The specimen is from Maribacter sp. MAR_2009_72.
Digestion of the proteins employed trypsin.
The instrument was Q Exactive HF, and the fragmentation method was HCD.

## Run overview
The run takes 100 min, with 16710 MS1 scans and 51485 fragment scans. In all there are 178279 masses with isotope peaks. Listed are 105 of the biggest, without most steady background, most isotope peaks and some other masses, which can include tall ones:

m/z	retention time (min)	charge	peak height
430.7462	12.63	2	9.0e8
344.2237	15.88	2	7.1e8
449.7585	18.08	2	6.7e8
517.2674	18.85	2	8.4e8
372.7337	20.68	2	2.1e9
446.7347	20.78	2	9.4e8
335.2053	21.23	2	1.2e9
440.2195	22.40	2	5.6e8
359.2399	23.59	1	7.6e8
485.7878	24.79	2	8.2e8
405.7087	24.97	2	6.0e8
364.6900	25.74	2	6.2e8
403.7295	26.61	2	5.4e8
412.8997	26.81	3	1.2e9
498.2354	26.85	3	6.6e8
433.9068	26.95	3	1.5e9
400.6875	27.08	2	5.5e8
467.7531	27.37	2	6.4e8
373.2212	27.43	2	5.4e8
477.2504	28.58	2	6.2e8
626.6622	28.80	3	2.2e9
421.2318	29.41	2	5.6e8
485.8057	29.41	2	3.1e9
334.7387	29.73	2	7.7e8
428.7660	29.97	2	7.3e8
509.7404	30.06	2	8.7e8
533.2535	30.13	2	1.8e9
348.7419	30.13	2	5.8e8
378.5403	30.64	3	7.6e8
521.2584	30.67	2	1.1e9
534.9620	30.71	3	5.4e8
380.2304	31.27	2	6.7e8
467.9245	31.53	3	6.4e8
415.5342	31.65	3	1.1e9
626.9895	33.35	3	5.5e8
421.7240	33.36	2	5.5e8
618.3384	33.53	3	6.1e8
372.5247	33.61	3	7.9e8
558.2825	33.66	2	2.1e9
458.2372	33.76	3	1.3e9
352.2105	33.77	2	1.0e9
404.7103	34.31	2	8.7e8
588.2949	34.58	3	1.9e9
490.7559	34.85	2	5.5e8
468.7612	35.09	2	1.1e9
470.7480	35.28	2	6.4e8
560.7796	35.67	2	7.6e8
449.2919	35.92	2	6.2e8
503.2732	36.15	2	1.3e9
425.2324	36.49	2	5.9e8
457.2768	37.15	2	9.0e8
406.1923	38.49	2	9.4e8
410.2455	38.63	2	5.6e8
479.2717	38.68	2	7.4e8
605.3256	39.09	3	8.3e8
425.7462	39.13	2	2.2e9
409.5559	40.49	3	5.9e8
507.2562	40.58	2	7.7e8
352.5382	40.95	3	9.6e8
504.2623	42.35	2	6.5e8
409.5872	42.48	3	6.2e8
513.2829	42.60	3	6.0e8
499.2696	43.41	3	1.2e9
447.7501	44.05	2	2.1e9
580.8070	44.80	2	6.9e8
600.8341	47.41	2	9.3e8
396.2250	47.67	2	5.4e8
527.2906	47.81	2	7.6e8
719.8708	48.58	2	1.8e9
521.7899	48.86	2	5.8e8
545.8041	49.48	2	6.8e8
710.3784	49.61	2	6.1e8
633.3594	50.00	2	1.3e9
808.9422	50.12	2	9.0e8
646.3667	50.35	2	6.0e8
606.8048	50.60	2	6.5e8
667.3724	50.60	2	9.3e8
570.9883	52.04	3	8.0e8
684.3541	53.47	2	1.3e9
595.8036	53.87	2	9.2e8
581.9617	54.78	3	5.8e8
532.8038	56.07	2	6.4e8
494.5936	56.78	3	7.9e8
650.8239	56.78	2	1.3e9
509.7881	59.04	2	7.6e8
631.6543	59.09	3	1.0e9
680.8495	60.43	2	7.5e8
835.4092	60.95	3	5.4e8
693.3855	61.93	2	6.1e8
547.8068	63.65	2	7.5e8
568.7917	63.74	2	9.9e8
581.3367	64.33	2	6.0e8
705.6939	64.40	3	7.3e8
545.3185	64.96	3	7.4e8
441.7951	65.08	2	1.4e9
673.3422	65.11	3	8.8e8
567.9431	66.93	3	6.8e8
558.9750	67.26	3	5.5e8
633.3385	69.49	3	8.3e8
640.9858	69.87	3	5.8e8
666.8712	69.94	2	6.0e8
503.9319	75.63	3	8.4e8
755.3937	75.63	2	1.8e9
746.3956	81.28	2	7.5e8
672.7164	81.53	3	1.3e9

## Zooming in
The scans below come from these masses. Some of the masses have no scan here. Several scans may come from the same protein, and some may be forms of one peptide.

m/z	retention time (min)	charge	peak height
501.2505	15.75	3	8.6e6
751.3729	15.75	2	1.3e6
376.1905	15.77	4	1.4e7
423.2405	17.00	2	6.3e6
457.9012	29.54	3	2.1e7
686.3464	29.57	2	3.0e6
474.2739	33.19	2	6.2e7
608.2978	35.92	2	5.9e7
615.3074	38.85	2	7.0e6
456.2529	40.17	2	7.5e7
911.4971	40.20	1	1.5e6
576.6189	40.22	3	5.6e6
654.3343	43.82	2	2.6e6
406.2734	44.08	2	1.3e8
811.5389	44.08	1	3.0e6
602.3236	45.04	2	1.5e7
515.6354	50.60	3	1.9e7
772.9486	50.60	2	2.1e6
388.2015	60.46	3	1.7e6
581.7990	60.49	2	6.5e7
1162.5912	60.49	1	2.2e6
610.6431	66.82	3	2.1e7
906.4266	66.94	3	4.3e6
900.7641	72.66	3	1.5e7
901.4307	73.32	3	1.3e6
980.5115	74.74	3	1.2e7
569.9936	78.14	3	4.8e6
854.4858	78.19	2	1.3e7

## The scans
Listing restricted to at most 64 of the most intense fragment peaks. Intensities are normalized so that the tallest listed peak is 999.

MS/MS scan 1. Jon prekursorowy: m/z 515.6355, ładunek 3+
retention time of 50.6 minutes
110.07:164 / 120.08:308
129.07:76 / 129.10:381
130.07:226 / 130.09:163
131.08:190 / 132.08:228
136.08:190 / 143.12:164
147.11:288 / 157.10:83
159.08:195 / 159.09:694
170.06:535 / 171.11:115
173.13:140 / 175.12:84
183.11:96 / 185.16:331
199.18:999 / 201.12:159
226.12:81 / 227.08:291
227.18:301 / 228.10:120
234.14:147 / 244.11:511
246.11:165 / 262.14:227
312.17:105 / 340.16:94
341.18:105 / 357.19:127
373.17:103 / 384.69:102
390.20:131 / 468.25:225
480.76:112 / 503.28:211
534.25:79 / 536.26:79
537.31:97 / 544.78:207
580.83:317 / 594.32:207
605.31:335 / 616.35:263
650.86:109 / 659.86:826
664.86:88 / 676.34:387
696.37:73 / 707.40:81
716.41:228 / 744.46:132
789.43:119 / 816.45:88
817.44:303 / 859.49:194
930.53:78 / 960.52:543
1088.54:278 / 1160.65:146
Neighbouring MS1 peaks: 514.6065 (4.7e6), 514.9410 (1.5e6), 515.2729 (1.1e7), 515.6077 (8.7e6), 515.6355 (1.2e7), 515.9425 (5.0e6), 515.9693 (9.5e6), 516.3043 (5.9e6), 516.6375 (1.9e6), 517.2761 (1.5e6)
Matched peaks: y1 +K (147.11) | y2 +D (262.14) | y3 +Q (390.20) | y4 +L (503.28) | y6 +KI (744.46) | y7 +D (859.49) | y9²⁺ +LT (537.31) | y10 +S (1160.65) | y10²⁺ (580.83) | y12²⁺ +SA (659.86) | y13²⁺ +L (716.41) | b2 +IL (227.18) | y1-H2O (129.10) | y1-NH3 (130.09) | y3-NH3 (373.17) | y12-H2O²⁺ (650.86) | y13-H2O²⁺ (707.40) | a2 (199.18) | internal SAS-H2O (228.10) | internal SAS (246.11)
Call: ILSASLTDKILQDK
Confidence: firm
Other candidates: none
Probably co-isolated: WGIVGAGNIAHSFSK, 3+, precursor 515.27. Ions: y2 (234.14) | b2 (244.11) | b3 (357.19) | y4 (468.25) | y5 (605.31) | y6 (676.34) | y7 (789.43) | y11 (1088.54)

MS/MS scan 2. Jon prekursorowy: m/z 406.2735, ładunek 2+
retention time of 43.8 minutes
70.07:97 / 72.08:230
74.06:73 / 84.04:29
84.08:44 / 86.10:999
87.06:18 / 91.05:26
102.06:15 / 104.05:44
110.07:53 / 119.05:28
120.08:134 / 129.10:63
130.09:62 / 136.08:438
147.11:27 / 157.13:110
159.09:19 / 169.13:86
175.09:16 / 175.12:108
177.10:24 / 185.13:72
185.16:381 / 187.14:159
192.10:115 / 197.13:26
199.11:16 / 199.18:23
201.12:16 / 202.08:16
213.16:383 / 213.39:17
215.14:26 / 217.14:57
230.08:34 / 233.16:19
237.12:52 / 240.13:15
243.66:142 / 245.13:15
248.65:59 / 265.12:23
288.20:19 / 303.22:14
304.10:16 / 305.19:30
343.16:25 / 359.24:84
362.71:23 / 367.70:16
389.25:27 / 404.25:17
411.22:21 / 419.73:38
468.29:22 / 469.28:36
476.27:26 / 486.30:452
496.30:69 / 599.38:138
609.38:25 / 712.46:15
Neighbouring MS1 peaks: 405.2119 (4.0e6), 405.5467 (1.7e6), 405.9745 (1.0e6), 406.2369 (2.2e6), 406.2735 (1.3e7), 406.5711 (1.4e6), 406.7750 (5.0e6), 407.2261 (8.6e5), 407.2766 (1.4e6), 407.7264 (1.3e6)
Matched peaks: y1 +R (175.12) | y2 +I (288.20) | y3 +T (389.25) | y4 +P (486.30) | y4²⁺ (243.66) | y5 +L (599.38) | y6 +L (712.46) | b2 +VL (213.16) | y4-H2O (468.29) | y4-NH3 (469.28) | a2 (185.16) | internal TI-CO (187.14) | internal TI-H2O (197.13) | internal PT (199.11) | internal TI (215.14) | Imm-P (70.07) | Imm-V (72.08) | Imm-T (74.06) | Imm-L/I (86.10)
Call: VLLPTIR
Confidence: firm
Other candidates: none

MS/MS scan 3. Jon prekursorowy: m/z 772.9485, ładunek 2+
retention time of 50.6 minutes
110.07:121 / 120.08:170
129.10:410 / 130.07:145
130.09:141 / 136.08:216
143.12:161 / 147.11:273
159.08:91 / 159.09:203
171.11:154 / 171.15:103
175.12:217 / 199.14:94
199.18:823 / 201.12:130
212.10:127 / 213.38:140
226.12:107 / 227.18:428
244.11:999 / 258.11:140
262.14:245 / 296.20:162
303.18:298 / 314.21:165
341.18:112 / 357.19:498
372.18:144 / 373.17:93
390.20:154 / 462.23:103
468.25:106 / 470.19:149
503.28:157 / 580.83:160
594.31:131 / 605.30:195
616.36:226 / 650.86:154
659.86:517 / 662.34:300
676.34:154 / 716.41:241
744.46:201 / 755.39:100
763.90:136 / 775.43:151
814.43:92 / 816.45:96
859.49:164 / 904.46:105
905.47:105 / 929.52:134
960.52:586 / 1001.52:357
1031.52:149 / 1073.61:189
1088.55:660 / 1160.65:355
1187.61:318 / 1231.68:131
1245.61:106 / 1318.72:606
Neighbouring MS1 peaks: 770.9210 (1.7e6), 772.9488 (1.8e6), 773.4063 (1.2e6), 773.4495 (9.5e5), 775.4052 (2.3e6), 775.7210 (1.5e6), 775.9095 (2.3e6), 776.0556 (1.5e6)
Same neutral mass as scan 1, at another charge and at about the same time. The peaks in common include scan 1's y3, y4, y6, y7, y10, y10²⁺, y12²⁺ and y13²⁺.
Matched peaks: y1 +K (147.11) | y2 +D (262.14) | y3 +Q (390.20) | y4 +L (503.28) | y5 +I (616.36) | y6 +K (744.46) | y7 +D (859.49) | y8 +T (960.52) | y9 +L (1073.61) | y10 +S (1160.65) | y10²⁺ (580.83) | y11 +A (1231.68) | y12 +S (1318.72) | y12²⁺ (659.86) | y13²⁺ +L (716.41) | b2 +IL (227.18) | b3 +S (314.21) | b9 (929.52) | y1-H2O (129.10) | y1-NH3 (130.09) | y3-H2O (372.18) | y3-NH3 (373.17) | y12-H2O²⁺ (650.86) | b3-H2O (296.20) | a2 (199.18) | internal SA (159.08) | internal LS (201.12)
Call: ILSASLTDKILQDK
Confidence: firm
Other candidates: none

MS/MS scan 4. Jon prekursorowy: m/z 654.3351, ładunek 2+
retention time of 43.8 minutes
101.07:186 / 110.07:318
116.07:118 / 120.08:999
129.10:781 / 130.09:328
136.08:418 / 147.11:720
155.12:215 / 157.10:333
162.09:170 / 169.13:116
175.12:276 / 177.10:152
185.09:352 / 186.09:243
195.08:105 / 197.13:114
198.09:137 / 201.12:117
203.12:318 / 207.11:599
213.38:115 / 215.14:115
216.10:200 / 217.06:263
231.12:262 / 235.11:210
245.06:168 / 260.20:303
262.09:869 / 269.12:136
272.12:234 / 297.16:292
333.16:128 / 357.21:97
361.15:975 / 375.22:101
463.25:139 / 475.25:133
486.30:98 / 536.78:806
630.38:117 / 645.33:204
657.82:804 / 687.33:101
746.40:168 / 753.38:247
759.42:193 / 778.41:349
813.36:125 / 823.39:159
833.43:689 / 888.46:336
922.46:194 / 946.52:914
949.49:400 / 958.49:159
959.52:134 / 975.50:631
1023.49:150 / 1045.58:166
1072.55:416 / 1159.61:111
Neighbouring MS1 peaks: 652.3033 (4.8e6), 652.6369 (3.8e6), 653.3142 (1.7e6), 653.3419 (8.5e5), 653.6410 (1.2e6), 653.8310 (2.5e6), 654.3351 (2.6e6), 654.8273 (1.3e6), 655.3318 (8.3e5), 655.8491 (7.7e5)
Matched peaks: y1 +K (147.11) | y2 +I (260.20) | y3 +D (375.22) | y7 (746.40) | y8 +S (833.43) | y9 +L (946.52) | y10 +V (1045.58) | b2 +M(ox)N (262.09) | b3 +V (361.15) | y1-H2O (129.10) | y1-NH3 (130.09) | y3-H2O (357.21) | b2-CH4SO (198.09) | b2-NH3 (245.06) | b3-CH4SO (297.16) | a3 (333.16) | p-NH3²⁺ (645.33)
Call: M(ox)NVLSSNGLDIK as its M+1 isotope
Confidence: firm
Other candidates: none

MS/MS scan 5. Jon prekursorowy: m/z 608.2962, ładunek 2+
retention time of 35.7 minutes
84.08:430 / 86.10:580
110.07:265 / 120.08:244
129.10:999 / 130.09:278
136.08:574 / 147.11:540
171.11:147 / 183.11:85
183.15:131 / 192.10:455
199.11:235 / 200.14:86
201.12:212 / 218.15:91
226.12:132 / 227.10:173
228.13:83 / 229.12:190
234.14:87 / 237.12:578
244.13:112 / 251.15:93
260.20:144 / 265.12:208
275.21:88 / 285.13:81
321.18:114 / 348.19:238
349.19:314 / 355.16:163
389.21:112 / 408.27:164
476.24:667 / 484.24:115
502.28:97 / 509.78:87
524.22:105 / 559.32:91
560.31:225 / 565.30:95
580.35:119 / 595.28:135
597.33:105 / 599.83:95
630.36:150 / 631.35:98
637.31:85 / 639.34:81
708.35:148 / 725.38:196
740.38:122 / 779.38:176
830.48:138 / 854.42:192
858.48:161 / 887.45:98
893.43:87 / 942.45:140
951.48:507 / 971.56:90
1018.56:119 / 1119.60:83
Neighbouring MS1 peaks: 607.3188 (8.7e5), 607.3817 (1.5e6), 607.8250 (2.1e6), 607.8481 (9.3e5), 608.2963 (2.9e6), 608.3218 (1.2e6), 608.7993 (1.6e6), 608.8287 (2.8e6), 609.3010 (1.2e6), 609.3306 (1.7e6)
Matched peaks: y1 +K (147.11) | y2 +S (234.14) | y3 +S (321.18) | y4 +Y (484.24) | y5 +L (597.33) | y6 +Q (725.38) | y7 +E (854.42) | y8 +P (951.48) | y8²⁺ (476.24) | b2 +YT (265.12) | y1-H2O (129.10) | y1-NH3 (130.09) | y6-NH3 (708.35) | a2 (237.12) | internal PEQ (355.16) | Imm-K-NH3 (84.08) | Imm-L/I (86.10) | Imm-Y (136.08)
Call: YTPEQLYSSK
Confidence: firm
Other candidates: none
Probably co-isolated: LDVFTHHFAK, 2+, precursor 607.82. Ions: y2 (218.15) | b2 (229.12) | y4 (502.28) | y5 (639.34) | y6 (740.38) | y7 (887.45)

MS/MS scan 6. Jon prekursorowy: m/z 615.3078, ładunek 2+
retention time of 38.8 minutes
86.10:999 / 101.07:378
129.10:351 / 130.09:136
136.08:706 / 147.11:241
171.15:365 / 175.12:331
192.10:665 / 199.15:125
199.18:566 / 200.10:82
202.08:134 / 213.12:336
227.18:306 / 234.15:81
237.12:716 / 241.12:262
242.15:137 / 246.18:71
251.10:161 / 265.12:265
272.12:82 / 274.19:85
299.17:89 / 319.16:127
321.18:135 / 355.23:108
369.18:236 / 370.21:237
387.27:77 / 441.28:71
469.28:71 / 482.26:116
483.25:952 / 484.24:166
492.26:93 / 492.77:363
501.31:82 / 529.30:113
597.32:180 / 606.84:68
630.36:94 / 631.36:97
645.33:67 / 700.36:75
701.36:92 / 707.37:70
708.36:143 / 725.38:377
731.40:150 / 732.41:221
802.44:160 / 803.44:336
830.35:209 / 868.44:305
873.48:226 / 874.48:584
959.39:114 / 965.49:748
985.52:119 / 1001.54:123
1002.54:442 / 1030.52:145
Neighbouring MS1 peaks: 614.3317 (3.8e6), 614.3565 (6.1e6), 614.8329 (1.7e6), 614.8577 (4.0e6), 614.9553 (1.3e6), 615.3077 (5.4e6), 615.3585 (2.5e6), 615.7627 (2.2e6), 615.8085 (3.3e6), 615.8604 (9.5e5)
Relative to scan 5, the neutral mass is about 14.02 Da heavier. Shared peaks include scan 5's b2, y1, y2, y3, y4, y5 and y6. Shifted by that mass, divided by the ion's charge: that scan's y7 to 868.44, y8 to 965.49, y8²⁺ to 483.25.
Matched peaks: y1 +K (147.11) | y2 +S (234.15) | y3 +S (321.18) | y4 +Y (484.24) | y5 +L (597.32) | y6 +Q (725.38) | y7 +E(me) (868.44) | y8 +P (965.49) | y8²⁺ (483.25) | b2 +YT (265.12) | y1-H2O (129.10) | y1-NH3 (130.09) | y6-H2O (707.37) | y6-NH3 (708.36) | a2 (237.12) | internal PE(me)-CO (213.12) | internal PE(me) (241.12) | internal QL (242.15) | internal YS (251.10) | internal E(me)Q (272.12) | internal PE(me)Q (369.18) | internal PE(me)QL (482.26) | internal PE(me)QLY (645.33) | Imm-L/I (86.10) | Imm-Q (101.07) | Imm-Y (136.08)
Call: YTPE(me)QLYSSK
Confidence: good
Other candidates: none

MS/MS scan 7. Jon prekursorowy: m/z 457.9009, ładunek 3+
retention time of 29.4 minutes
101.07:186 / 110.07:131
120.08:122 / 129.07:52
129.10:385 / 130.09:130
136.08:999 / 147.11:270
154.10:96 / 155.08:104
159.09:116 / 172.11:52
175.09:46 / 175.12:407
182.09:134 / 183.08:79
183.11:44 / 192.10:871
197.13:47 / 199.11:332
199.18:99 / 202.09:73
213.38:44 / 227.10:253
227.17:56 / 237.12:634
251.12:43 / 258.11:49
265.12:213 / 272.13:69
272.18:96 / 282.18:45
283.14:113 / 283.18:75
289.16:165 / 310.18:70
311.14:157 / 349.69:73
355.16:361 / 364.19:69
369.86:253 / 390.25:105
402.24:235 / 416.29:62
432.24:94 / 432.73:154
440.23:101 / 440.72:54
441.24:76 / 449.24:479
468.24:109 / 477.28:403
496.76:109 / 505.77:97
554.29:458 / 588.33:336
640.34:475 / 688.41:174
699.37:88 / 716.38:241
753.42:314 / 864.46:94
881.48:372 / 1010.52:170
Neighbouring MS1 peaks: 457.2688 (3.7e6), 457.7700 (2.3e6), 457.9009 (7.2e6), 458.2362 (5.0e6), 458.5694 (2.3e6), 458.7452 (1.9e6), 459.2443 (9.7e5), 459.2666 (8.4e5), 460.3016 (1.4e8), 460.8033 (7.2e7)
Relative to scan 5, this peptide measures about 156.10 Da heavier. The peaks in common include that scan's b2. Shifted by that mass: that scan's y2 to 390.25 (y3 here), y3 to 477.28 (y4 here), y4 to 640.34 (y5 here), y5 to 753.42 (y6 here), y6 to 881.48 (y7 here).
Matched peaks: y1 +R (175.12) | y3 +SK (390.25) | y4 +S (477.28) | y5 +Y (640.34) | y6 +L (753.42) | y7 +Q (881.48) | y7²⁺ (441.24) | y8 +E (1010.52) | y8²⁺ (505.77) | y9²⁺ +P (554.29) | y9³⁺ (369.86) | b2 +YT (265.12) | y7-NH3 (864.46) | y7-H2O²⁺ (432.24) | y7-NH3²⁺ (432.73) | y8-H2O²⁺ (496.76) | a2 (237.12) | internal TP (199.11) | internal PE (227.10) | internal EQ (258.11) | internal PEQ (355.16) | internal PEQL (468.24) | Imm-Q (101.07) | Imm-Y (136.08)
Call: YTPEQLYSSKR
Confidence: firm
Other candidates: none

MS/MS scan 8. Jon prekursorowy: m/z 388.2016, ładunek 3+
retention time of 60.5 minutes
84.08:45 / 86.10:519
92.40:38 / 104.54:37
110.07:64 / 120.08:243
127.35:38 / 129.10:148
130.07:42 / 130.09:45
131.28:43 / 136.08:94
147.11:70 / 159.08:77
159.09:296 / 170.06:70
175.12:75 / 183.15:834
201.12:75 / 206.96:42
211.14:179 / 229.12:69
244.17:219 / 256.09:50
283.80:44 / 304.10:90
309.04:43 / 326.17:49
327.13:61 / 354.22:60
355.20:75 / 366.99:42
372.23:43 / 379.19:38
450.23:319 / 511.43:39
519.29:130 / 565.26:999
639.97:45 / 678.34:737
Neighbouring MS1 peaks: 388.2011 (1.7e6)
Matched peaks: y1 +K (147.11) | y2 +P (244.17) | y4 +FQ (519.29) | b2 +LD (229.12) | y1-H2O (129.10) | y1-NH3 (130.09) | y3-H2O (354.22) | y3-NH3 (355.20) | a2 (201.12) | Imm-K-NH3 (84.08) | Imm-L/I (86.10) | Imm-F (120.08) | Imm-W (159.09)
Call: LDASAWFQPK
Confidence: firm
Other candidates: none

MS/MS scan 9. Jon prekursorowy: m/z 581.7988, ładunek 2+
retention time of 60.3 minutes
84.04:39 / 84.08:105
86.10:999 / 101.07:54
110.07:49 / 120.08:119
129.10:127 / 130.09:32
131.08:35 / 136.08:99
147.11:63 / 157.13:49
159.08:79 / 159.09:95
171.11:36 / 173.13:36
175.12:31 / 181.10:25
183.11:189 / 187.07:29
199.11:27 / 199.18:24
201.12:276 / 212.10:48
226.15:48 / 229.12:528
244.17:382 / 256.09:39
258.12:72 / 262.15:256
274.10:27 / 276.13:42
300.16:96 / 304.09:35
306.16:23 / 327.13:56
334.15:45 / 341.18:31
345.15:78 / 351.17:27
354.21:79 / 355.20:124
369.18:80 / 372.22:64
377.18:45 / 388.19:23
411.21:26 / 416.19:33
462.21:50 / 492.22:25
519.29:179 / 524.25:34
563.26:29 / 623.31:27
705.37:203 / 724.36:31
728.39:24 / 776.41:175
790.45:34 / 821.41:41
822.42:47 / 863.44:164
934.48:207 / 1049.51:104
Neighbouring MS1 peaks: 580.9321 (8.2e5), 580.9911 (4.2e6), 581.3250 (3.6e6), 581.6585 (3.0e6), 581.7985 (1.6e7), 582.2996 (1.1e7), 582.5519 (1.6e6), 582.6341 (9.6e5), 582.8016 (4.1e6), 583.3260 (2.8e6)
Same neutral mass as scan 8, at another charge and at about the same time. Shared peaks include scan 8's b2, y1, y2 and y4.
Matched peaks: y1 +K (147.11) | y2 +P (244.17) | y3 +Q (372.22) | y4 +F (519.29) | y5 +W (705.37) | y6 +A (776.41) | y7 +S (863.44) | y8 +A (934.48) | y9 +D (1049.51) | b2 +LD (229.12) | b3 +A (300.16) | y1-H2O (129.10) | y1-NH3 (130.09) | y2-H2O (226.15) | y3-H2O (354.21) | y3-NH3 (355.20) | b4-H2O (369.18) | a2 (201.12) | internal AS-CO (131.08) | internal AS (159.08) | internal DA (187.07) | internal DAS-H2O (256.09) | internal AW (258.12) | internal DAS (274.10) | internal FQ (276.13) | internal WF-CO (306.16) | internal WF (334.15) | internal ASAW (416.19) | internal WFQ (462.21) | internal SAWF (492.22) | Imm-Q-NH3 (84.04) | Imm-K-NH3 (84.08) | Imm-L/I (86.10) | Imm-Q (101.07) | Imm-F (120.08) | Imm-W (159.09)
Call: LDASAWFQPK
Confidence: firm
Other candidates: none

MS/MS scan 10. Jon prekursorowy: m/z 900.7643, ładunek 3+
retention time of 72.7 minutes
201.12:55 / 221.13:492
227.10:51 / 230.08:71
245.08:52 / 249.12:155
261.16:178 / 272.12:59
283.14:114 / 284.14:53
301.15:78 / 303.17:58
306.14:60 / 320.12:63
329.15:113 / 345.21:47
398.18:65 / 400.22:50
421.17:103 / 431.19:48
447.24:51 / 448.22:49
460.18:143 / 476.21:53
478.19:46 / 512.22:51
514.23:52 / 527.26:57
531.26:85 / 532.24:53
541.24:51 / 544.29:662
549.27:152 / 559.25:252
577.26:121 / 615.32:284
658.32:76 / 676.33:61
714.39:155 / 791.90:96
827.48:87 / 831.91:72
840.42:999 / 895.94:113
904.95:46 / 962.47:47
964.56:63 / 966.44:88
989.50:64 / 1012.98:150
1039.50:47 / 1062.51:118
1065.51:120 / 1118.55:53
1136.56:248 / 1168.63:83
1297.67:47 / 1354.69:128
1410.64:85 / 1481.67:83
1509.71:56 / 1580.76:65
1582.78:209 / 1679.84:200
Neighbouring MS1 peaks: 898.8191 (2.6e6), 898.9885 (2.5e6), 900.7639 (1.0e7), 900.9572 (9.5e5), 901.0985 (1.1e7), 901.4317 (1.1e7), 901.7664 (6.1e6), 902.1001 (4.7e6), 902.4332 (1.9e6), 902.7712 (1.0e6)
Matched peaks: y2 +NK (261.16) | y3 +W (447.24) | y4 +P (544.29) | y5 +A (615.32) | y6 +V (714.39) | y7 +L (827.48) | y10 +GFH (1168.63) | y11 +E (1297.67) | y12 +G (1354.69) | y14 +PM (1582.78) | y14²⁺ (791.90) | y15 +P (1679.84) | y15²⁺ (840.42) | y16²⁺ +E (904.95) | y18²⁺ +TD (1012.98) | y19²⁺ +V (1062.51) | b2 +TF (249.12) | b3 +G (306.14) | b4 +D (421.17) | b5 +G (478.19) | b6 +V (577.26) | b7 +V (676.33) | y4-NH3 (527.26) | y15-NH3²⁺ (831.91) | y16-H2O²⁺ (895.94) | b5-H2O (460.18) | b6-H2O (559.25) | b7-H2O (658.32) | a2 (221.13) | a6 (549.27) | internal VT (201.12) | internal EP (227.10) | internal GDG (230.08) | internal DE (245.08) | internal DGV (272.12) | internal PW (284.14) | internal FGD (320.12) | internal GDGV (329.15) | internal PWN (398.18) | internal PPMGE (512.22)
Call: TFGDGVVTDEPPMGEGFHLVAPWNK
Confidence: firm
Other candidates: none

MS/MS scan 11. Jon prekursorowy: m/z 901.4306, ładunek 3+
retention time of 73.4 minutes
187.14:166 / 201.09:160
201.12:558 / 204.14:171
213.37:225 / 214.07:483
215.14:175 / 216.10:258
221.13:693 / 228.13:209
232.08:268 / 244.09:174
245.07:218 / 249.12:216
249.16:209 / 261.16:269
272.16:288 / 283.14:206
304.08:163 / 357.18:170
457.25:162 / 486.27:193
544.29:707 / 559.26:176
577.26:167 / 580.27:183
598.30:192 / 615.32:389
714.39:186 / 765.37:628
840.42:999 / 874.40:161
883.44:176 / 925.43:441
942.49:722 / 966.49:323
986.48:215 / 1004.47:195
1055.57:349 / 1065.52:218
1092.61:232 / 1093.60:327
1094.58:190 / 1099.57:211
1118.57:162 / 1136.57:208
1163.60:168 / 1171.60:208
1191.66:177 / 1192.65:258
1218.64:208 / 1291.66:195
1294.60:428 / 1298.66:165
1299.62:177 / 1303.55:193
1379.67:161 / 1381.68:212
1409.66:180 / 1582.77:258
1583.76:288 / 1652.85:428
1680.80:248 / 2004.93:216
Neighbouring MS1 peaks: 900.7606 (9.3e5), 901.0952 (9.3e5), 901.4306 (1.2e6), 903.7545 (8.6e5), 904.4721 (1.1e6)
Matched peaks: y2 +NK (261.16) | y4 +PW (544.29) | y5 +A (615.32) | y6 +V (714.39) | y14 (1582.77) | y15²⁺ +P (840.42) | b2 +TF (249.12) | b6 (577.26) | y5-NH3 (598.30) | y9-NH3 (1094.58) | y18-NH3²⁺ (1004.47) | b6-H2O (559.26) | b9-H2O (874.40) | a2 (221.13) | internal GEG (244.09)
Call: TFGDGVVTDEPPMGEGFHLVAPWNK as its M+2 isotope
Confidence: good
Other candidates: none

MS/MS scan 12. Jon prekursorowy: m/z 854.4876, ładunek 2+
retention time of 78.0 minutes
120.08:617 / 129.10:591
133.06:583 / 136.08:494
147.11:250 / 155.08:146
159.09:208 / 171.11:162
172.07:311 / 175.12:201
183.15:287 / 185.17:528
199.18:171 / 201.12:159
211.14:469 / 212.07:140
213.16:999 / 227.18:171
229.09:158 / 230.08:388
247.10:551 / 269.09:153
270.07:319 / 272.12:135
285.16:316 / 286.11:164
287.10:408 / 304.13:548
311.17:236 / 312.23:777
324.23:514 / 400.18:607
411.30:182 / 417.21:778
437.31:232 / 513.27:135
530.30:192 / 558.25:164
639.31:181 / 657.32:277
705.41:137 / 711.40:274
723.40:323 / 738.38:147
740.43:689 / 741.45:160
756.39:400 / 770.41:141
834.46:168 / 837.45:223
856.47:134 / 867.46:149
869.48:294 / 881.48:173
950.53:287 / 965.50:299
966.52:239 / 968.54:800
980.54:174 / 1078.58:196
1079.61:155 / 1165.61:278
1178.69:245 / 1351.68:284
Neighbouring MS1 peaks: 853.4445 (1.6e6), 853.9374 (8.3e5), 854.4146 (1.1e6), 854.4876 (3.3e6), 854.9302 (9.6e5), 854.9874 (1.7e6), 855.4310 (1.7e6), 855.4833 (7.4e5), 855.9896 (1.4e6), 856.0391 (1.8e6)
Matched peaks: y1 +N (133.06) | y2 +N (247.10) | y3 +G (304.13) | y4 +L (417.21) | y5 +I (530.30) | y7 +PL (740.43) | b2 +VI (213.16) | b3 +V (312.23) | b4 +V (411.30) | b11 (968.54) | b13 +PL (1178.69) | y2-H2O (229.09) | y2-NH3 (230.08) | y3-NH3 (287.10) | y4-NH3 (400.18) | y5-NH3 (513.27) | y7-NH3 (723.40) | y10-NH3 (980.54) | y12-H2O (1165.61) | b10-H2O (837.45) | b11-H2O (950.53) | a2 (185.17) | internal GL (171.11) | internal GN (172.07) | internal LP-CO (183.15) | internal LI-CO (199.18) | internal LP (211.14) | internal LI (227.18) | internal LGN (285.16) | internal LPL (324.23) | internal LPLI (437.31)
Call: VIVVGGGESGLPLILGNN
Confidence: firm
Other candidates: none
Probably co-isolated: EAGVDASLMESLGTSIK, 2+, precursor 854.43. Ions: y1 (147.11) | y7 (705.41) | y8 (834.46) | y9 (965.50) | y10 (1078.58) | y13 (1351.68)

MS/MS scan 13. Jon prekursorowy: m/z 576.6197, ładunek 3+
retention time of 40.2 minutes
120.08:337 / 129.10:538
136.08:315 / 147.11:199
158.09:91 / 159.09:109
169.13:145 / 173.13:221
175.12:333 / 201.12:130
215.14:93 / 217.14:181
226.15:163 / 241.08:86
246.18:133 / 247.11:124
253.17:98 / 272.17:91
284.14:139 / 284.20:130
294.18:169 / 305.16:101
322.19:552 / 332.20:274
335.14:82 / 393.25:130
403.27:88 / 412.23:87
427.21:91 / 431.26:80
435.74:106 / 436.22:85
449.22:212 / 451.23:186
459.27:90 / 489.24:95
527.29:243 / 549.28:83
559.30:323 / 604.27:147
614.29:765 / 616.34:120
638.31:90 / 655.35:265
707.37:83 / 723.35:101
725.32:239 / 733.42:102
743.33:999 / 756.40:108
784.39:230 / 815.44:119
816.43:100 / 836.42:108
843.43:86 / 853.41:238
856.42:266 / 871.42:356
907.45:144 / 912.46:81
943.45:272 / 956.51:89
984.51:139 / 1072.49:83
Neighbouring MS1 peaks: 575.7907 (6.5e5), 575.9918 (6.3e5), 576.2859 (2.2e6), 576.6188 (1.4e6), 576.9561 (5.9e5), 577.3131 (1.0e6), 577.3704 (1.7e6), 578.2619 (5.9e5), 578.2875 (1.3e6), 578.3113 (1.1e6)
Matched peaks: y1 +R (175.12) | y2 +F (322.19) | y3 +E (451.23) | y4 +Y (614.29) | y5 +E (743.33) | y6 +L (856.42) | y7 +S (943.45) | y8 +E (1072.49) | b4 (527.29) | b5 +Q (655.35) | b6 +E (784.39) | b7 +S (871.42) | b7²⁺ (436.22) | b8 +L (984.51) | y1-NH3 (158.09) | y2-NH3 (305.16) | y5-H2O (725.32) | b2-NH3 (253.17) | b7-H2O (853.41) | b7-H2O²⁺ (427.21) | a6 (756.40) | a7 (843.43) | a8 (956.51) | internal SL-CO (173.13) | internal SL (201.12) | Imm-F (120.08) | Imm-Y (136.08)
Call: LRQEQESLEYEFR as its M+1 isotope
Confidence: firm
Other candidates: none

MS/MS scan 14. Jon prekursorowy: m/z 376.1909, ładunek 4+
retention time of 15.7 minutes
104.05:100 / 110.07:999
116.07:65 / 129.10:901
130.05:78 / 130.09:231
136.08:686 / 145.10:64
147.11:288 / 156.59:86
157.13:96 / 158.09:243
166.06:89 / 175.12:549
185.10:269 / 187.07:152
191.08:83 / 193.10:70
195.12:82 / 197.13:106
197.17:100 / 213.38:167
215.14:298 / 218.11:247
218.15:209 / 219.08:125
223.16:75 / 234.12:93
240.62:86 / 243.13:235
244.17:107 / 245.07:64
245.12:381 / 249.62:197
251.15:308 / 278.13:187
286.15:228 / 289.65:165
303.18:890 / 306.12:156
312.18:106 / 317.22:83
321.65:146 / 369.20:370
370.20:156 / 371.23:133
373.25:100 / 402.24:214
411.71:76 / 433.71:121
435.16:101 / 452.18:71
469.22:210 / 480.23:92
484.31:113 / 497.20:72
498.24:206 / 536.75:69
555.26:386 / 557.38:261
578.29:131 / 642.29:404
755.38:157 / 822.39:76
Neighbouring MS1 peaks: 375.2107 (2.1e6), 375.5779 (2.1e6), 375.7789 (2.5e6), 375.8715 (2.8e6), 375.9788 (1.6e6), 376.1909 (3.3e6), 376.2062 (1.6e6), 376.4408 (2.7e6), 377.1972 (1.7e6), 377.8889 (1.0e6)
Matched peaks: y1 +R (175.12) | y2 +Q (303.18) | y3 +V (402.24) | y7²⁺ (433.71) | b2 +LH (251.15) | b7²⁺ (411.71) | b8²⁺ +D (469.22) | y1-NH3 (158.09) | y2-NH3 (286.15) | a2 (223.16) | Imm-H (110.07) | Imm-Y (136.08)
Call: LHQEKGEDYVQR
Confidence: firm
Other candidates: none
Probably co-isolated: KLELSGEGHR, 3+, precursor 375.87. Ions: y2 (312.18) | y3 (369.20) | b3 (371.23) | b4 (484.31) | y4 (498.24) | y5 (555.26) | y6 (642.29) | y7 (755.38)

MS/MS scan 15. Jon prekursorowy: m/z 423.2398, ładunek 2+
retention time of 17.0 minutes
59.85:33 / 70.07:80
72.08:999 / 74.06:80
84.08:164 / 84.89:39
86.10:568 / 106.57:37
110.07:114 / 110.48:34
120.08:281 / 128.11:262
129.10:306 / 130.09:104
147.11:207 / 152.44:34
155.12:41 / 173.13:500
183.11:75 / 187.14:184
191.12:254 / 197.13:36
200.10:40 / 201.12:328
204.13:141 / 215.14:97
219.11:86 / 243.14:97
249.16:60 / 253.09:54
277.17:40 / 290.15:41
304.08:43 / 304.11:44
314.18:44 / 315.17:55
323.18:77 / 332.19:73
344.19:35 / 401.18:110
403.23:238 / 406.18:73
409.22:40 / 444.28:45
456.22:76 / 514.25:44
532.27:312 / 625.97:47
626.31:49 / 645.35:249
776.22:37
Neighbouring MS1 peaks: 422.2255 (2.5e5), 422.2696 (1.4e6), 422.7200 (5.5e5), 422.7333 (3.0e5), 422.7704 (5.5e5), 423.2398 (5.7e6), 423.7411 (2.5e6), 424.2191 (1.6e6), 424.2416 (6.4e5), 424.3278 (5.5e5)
Matched peaks: y1 +K (147.11) | y2 +G (204.13) | y3 +Q (332.19) | y4 +A (403.23) | y5 +E (532.27) | y6 +I (645.35) | y6²⁺ (323.18) | b2 +VT (201.12) | y1-H2O (129.10) | y1-NH3 (130.09) | y3-NH3 (315.17) | y6-H2O²⁺ (314.18) | b2-H2O (183.11) | a2 (173.13) | internal TI-CO (187.14) | internal TI-H2O (197.13) | internal AQ (200.10) | internal TI (215.14) | internal IE (243.14) | Imm-V (72.08) | Imm-T (74.06) | Imm-K-NH3 (84.08) | Imm-L/I (86.10)
Call: VTIEAQGK
Confidence: firm
Other candidates: none

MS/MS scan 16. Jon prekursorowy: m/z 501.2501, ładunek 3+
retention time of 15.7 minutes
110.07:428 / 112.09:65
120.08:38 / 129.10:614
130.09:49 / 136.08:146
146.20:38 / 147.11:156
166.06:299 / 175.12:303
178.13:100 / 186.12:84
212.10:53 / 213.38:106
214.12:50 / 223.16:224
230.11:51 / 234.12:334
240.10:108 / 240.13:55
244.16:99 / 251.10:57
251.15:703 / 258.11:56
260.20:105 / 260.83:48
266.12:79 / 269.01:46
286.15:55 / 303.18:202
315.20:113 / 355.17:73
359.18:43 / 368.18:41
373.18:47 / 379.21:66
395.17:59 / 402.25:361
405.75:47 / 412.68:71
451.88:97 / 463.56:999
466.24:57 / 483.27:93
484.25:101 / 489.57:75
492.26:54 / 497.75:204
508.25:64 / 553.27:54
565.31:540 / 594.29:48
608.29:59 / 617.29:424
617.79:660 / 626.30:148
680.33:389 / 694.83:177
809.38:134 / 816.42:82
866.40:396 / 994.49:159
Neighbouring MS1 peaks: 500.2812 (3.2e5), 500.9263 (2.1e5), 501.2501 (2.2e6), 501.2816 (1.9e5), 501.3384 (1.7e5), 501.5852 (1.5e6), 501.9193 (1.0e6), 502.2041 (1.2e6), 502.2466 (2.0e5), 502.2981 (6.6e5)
The same neutral mass as scan 14, in a different charge state and at about the same time. Recurring here: that scan's b2, y1, y2 and y3.
Matched peaks: y1 +R (175.12) | y2 +Q (303.18) | y3 +V (402.25) | y4 +Y (565.31) | y5 +D (680.33) | y6 +E (809.38) | y7 +G (866.40) | y8 +K (994.49) | y8²⁺ (497.75) | y10²⁺ +QE (626.30) | y11²⁺ +H (694.83) | y11³⁺ (463.56) | b2 +LH (251.15) | b3 +Q (379.21) | b4 +E (508.25) | y2-NH3 (286.15) | y9-H2O²⁺ (553.27) | y10-H2O²⁺ (617.29) | y10-NH3²⁺ (617.79) | a2 (223.16) | internal KG (186.12) | internal QE-CO (230.11) | internal QE-H2O (240.10) | internal QE (258.11) | internal HQ (266.12) | internal HQE (395.17) | Imm-H (110.07) | Imm-R-NH3 (112.09) | Imm-Y (136.08)
Call: LHQEKGEDYVQR
Confidence: firm
Other candidates: none

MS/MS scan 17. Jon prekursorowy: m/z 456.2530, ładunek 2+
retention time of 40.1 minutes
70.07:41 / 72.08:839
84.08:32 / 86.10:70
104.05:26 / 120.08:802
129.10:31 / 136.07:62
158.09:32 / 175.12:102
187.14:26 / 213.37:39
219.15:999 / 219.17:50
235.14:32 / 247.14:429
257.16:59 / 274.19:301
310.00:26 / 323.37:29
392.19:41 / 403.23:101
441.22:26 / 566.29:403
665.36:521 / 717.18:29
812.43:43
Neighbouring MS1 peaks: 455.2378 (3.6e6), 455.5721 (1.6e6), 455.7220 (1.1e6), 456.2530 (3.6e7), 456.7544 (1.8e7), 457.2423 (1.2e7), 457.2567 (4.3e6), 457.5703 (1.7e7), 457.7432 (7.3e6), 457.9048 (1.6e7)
Matched peaks: y1 +R (175.12) | y2 +V (274.19) | y3 +E (403.23) | y4 +Y (566.29) | y5 +V (665.36) | y6 +F (812.43) | b2 +VF (247.14) | y1-NH3 (158.09) | y2-NH3 (257.16) | a2 (219.15) | Imm-V (72.08) | Imm-F (120.08) | Imm-Y (136.07)
Call: VFVYEVR
Confidence: firm
Other candidates: none

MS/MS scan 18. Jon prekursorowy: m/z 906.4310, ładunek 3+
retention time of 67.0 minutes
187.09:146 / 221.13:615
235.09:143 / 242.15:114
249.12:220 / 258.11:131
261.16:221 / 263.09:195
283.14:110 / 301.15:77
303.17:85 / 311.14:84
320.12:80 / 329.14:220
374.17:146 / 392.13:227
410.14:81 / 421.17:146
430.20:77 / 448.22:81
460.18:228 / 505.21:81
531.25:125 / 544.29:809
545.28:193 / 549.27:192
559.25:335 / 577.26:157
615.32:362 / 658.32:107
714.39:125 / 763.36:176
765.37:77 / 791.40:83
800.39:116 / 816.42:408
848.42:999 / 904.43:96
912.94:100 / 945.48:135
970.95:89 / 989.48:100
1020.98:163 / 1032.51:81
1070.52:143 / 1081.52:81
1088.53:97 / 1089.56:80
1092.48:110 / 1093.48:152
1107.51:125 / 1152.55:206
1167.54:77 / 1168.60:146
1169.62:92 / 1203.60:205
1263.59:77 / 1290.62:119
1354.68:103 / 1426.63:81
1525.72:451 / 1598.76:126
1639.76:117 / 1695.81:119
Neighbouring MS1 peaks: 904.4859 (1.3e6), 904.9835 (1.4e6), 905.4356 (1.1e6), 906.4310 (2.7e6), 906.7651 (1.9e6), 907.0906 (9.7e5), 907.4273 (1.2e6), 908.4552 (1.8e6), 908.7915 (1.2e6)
Matched peaks: y2 +NK (261.16) | y4 +PW (544.29) | y5 +A (615.32) | y6 +V (714.39) | y12 (1354.68) | y14 +PM(ox) (1598.76) | y15 +P (1695.81) | y15²⁺ (848.42) | y16²⁺ +E (912.94) | y18²⁺ +TD (1020.98) | y19²⁺ +V (1070.52) | b2 +TF (249.12) | b4 +GD (421.17) | b6 +GV (577.26) | y15-CH4SO²⁺ (816.42) | y16-NH3²⁺ (904.43) | b5-H2O (460.18) | b6-H2O (559.25) | b7-H2O (658.32) | a2 (221.13) | a6 (549.27) | internal FGD (320.12) | internal GDGV (329.14)
Call: TFGDGVVTDEPPM(ox)GEGFHLVAPWNK as its M+1 isotope
Confidence: firm
Other candidates: none

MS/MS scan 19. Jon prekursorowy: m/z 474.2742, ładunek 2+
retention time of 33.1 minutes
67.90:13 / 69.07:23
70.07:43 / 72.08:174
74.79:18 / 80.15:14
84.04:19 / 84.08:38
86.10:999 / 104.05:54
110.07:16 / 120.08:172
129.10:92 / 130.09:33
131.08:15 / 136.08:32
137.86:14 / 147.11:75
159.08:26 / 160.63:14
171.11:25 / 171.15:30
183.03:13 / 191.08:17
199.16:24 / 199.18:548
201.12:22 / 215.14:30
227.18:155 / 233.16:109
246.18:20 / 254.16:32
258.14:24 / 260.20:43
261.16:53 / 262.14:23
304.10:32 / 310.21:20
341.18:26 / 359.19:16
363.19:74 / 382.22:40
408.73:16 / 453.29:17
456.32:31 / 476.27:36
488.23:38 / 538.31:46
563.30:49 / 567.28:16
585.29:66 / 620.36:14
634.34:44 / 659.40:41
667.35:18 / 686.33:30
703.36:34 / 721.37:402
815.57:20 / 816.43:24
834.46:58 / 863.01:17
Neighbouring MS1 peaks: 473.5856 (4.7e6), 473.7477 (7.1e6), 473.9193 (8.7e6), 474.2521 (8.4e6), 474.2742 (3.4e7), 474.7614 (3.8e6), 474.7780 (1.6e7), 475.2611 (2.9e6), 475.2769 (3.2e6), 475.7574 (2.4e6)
Against scan 3, this peptide measures about 597.35 Da lighter. Recurring here: scan 3's b2, y1 and y2. Shifted by that mass: that scan's y9 to 476.27 (y4 here), y10 to 563.30 (y5 here), y11 to 634.34 (y6 here), y12 to 721.37 (y7 here).
Matched peaks: y1 +K (147.11) | y2 +D (262.14) | y3 +T (363.19) | y4 +L (476.27) | y5 +S (563.30) | y6 +A (634.34) | y7 +S (721.37) | y8 +L (834.46) | b2 +IL (227.18) | y1-H2O (129.10) | y1-NH3 (130.09) | y7-H2O (703.36) | y8-H2O²⁺ (408.73) | a2 (199.18) | internal SA-CO (131.08) | internal SA (159.08) | internal LS (201.12) | internal LT (215.14) | internal LSAS (359.19) | Imm-K-NH3 (84.08) | Imm-L/I (86.10)
Call: ILSASLTDK
Confidence: firm
Other candidates: none

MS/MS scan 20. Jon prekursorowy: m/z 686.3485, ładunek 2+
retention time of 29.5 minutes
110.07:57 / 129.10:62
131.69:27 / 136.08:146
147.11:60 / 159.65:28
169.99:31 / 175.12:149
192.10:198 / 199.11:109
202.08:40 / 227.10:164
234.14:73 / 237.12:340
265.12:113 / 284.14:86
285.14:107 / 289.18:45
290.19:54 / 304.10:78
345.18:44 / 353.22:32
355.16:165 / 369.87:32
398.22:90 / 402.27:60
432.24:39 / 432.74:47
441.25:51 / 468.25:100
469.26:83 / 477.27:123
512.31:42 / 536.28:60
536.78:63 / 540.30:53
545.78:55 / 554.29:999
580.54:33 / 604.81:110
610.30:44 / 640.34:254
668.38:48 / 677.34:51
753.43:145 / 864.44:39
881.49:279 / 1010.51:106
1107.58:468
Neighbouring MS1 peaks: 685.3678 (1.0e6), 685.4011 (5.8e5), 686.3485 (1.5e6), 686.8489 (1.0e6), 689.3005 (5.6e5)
The same neutral mass as scan 7, at another charge and at about the same time. Shared peaks include that scan's y1, y4, y5, y6, y7, y7²⁺, y8 and y9²⁺.
Matched peaks: y1 +R (175.12) | y4 +SSK (477.27) | y5 +Y (640.34) | y6 +L (753.43) | y7 +Q (881.49) | y7²⁺ (441.25) | y8 +E (1010.51) | y9 +P (1107.58) | y9²⁺ (554.29) | y10²⁺ +T (604.81) | b2 +YT (265.12) | y7-NH3 (864.44) | y7-H2O²⁺ (432.24) | y7-NH3²⁺ (432.74) | y9-NH3²⁺ (545.78) | a2 (237.12) | p-H2O²⁺ (677.34) | internal TP (199.11) | internal PE (227.10) | internal PEQ (355.16) | internal PEQL (468.25) | Imm-Y (136.08)
Call: YTPEQLYSSKR
Confidence: firm
Other candidates: none

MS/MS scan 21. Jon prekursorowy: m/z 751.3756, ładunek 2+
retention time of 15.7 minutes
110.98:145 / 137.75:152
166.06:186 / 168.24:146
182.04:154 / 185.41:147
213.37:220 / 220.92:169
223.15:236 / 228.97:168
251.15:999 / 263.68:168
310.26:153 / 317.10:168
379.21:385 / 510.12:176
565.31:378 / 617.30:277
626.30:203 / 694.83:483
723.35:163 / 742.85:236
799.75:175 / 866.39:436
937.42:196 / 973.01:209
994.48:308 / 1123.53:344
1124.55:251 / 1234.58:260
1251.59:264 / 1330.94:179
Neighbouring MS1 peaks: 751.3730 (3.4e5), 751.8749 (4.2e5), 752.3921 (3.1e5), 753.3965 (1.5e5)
The same neutral mass as scan 16, in a different charge state and at about the same time. The peaks in common include scan 16's b2, b3, y4, y7, y8, y10²⁺ and y11²⁺.
Matched peaks: y4 (565.31) | y7 +GED (866.39) | y8 +K (994.48) | y9 +E (1123.53) | y10 +Q (1251.59) | y10²⁺ (626.30) | y11²⁺ +H (694.83) | b2 +LH (251.15) | b3 +Q (379.21) | b8 (937.42) | y10-NH3 (1234.58) | y10-H2O²⁺ (617.30) | a2 (223.15) | p-NH3²⁺ (742.85)
Call: LHQEKGEDYVQR
Confidence: firm
Other candidates: none

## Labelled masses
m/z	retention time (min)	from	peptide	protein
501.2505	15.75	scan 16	LHQEKGEDYVQR	a variant or close relative of Regulator of protease activity HflC, stomatin/prohibitin superfamily (A0A1H4RUZ5)
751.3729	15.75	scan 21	LHQEKGEDYVQR	a variant or close relative of Regulator of protease activity HflC, stomatin/prohibitin superfamily (A0A1H4RUZ5)
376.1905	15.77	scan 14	LHQEKGEDYVQR	a variant or close relative of Regulator of protease activity HflC, stomatin/prohibitin superfamily (A0A1H4RUZ5)
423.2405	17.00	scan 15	VTIEAQGK	Regulator of protease activity HflC, stomatin/prohibitin superfamily (A0A1H4RUZ5)
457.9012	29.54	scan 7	YTPEQLYSSKR	Regulator of protease activity HflC, stomatin/prohibitin superfamily (A0A1H4RUZ5)
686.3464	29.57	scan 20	YTPEQLYSSKR	Regulator of protease activity HflC, stomatin/prohibitin superfamily (A0A1H4RUZ5)
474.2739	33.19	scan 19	ILSASLTDK	Regulator of protease activity HflC, stomatin/prohibitin superfamily (A0A1H4RUZ5)
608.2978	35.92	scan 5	YTPEQLYSSK	Regulator of protease activity HflC, stomatin/prohibitin superfamily (A0A1H4RUZ5)
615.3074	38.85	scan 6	YTPE(me)QLYSSK	Regulator of protease activity HflC, stomatin/prohibitin superfamily (A0A1H4RUZ5)
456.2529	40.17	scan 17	VFVYEVR	a variant or close relative of Regulator of protease activity HflC, stomatin/prohibitin superfamily (A0A1H4RUZ5)
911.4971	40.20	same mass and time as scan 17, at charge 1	VFVYEVR	a variant or close relative of Regulator of protease activity HflC, stomatin/prohibitin superfamily (A0A1H4RUZ5)
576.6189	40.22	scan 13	LRQEQESLEYEFR as its M+1 isotope	Regulator of protease activity HflC, stomatin/prohibitin superfamily (A0A1H4RUZ5)
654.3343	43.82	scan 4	M(ox)NVLSSNGLDIK as its M+1 isotope	Regulator of protease activity HflC, stomatin/prohibitin superfamily (A0A1H4RUZ5)
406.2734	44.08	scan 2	VLLPTIR	Regulator of protease activity HflC, stomatin/prohibitin superfamily (A0A1H4RUZ5)
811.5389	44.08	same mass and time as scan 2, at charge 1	VLLPTIR	Regulator of protease activity HflC, stomatin/prohibitin superfamily (A0A1H4RUZ5)
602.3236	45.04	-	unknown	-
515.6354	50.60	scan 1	ILSASLTDKILQDK	Regulator of protease activity HflC, stomatin/prohibitin superfamily (A0A1H4RUZ5)
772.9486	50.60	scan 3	ILSASLTDKILQDK	Regulator of protease activity HflC, stomatin/prohibitin superfamily (A0A1H4RUZ5)
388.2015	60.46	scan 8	LDASAWFQPK	a variant or close relative of Regulator of protease activity HflC, stomatin/prohibitin superfamily (A0A1H4RUZ5)
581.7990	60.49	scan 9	LDASAWFQPK	a variant or close relative of Regulator of protease activity HflC, stomatin/prohibitin superfamily (A0A1H4RUZ5)
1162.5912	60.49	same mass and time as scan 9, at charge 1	LDASAWFQPK	a variant or close relative of Regulator of protease activity HflC, stomatin/prohibitin superfamily (A0A1H4RUZ5)
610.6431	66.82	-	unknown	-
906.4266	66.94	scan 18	TFGDGVVTDEPPM(ox)GEGFHLVAPWNK as its M+1 isotope	a variant or close relative of Regulator of protease activity HflC, stomatin/prohibitin superfamily (A0A1H4RUZ5)
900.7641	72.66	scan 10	TFGDGVVTDEPPMGEGFHLVAPWNK	a variant or close relative of Regulator of protease activity HflC, stomatin/prohibitin superfamily (A0A1H4RUZ5)
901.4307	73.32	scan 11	TFGDGVVTDEPPMGEGFHLVAPWNK as its M+2 isotope	a variant or close relative of Regulator of protease activity HflC, stomatin/prohibitin superfamily (A0A1H4RUZ5)
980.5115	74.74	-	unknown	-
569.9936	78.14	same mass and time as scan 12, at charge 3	VIVVGGGESGLPLILGNN	Regulator of protease activity HflC, stomatin/prohibitin superfamily (A0A1H4RUZ5)
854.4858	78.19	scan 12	VIVVGGGESGLPLILGNN	Regulator of protease activity HflC, stomatin/prohibitin superfamily (A0A1H4RUZ5)

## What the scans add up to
- Scans 1, 2, 3, 4, 5, 6, 7, 8, 9, 10, 11, 12, 13, 14, 15, 16, 17, 18, 19, 20 and 21: 13 peptides of Regulator of protease activity HflC, stomatin/prohibitin superfamily (SAMN05192540_2964, A0A1H4RUZ5, Maribacter dokdonensis) or of its close relatives.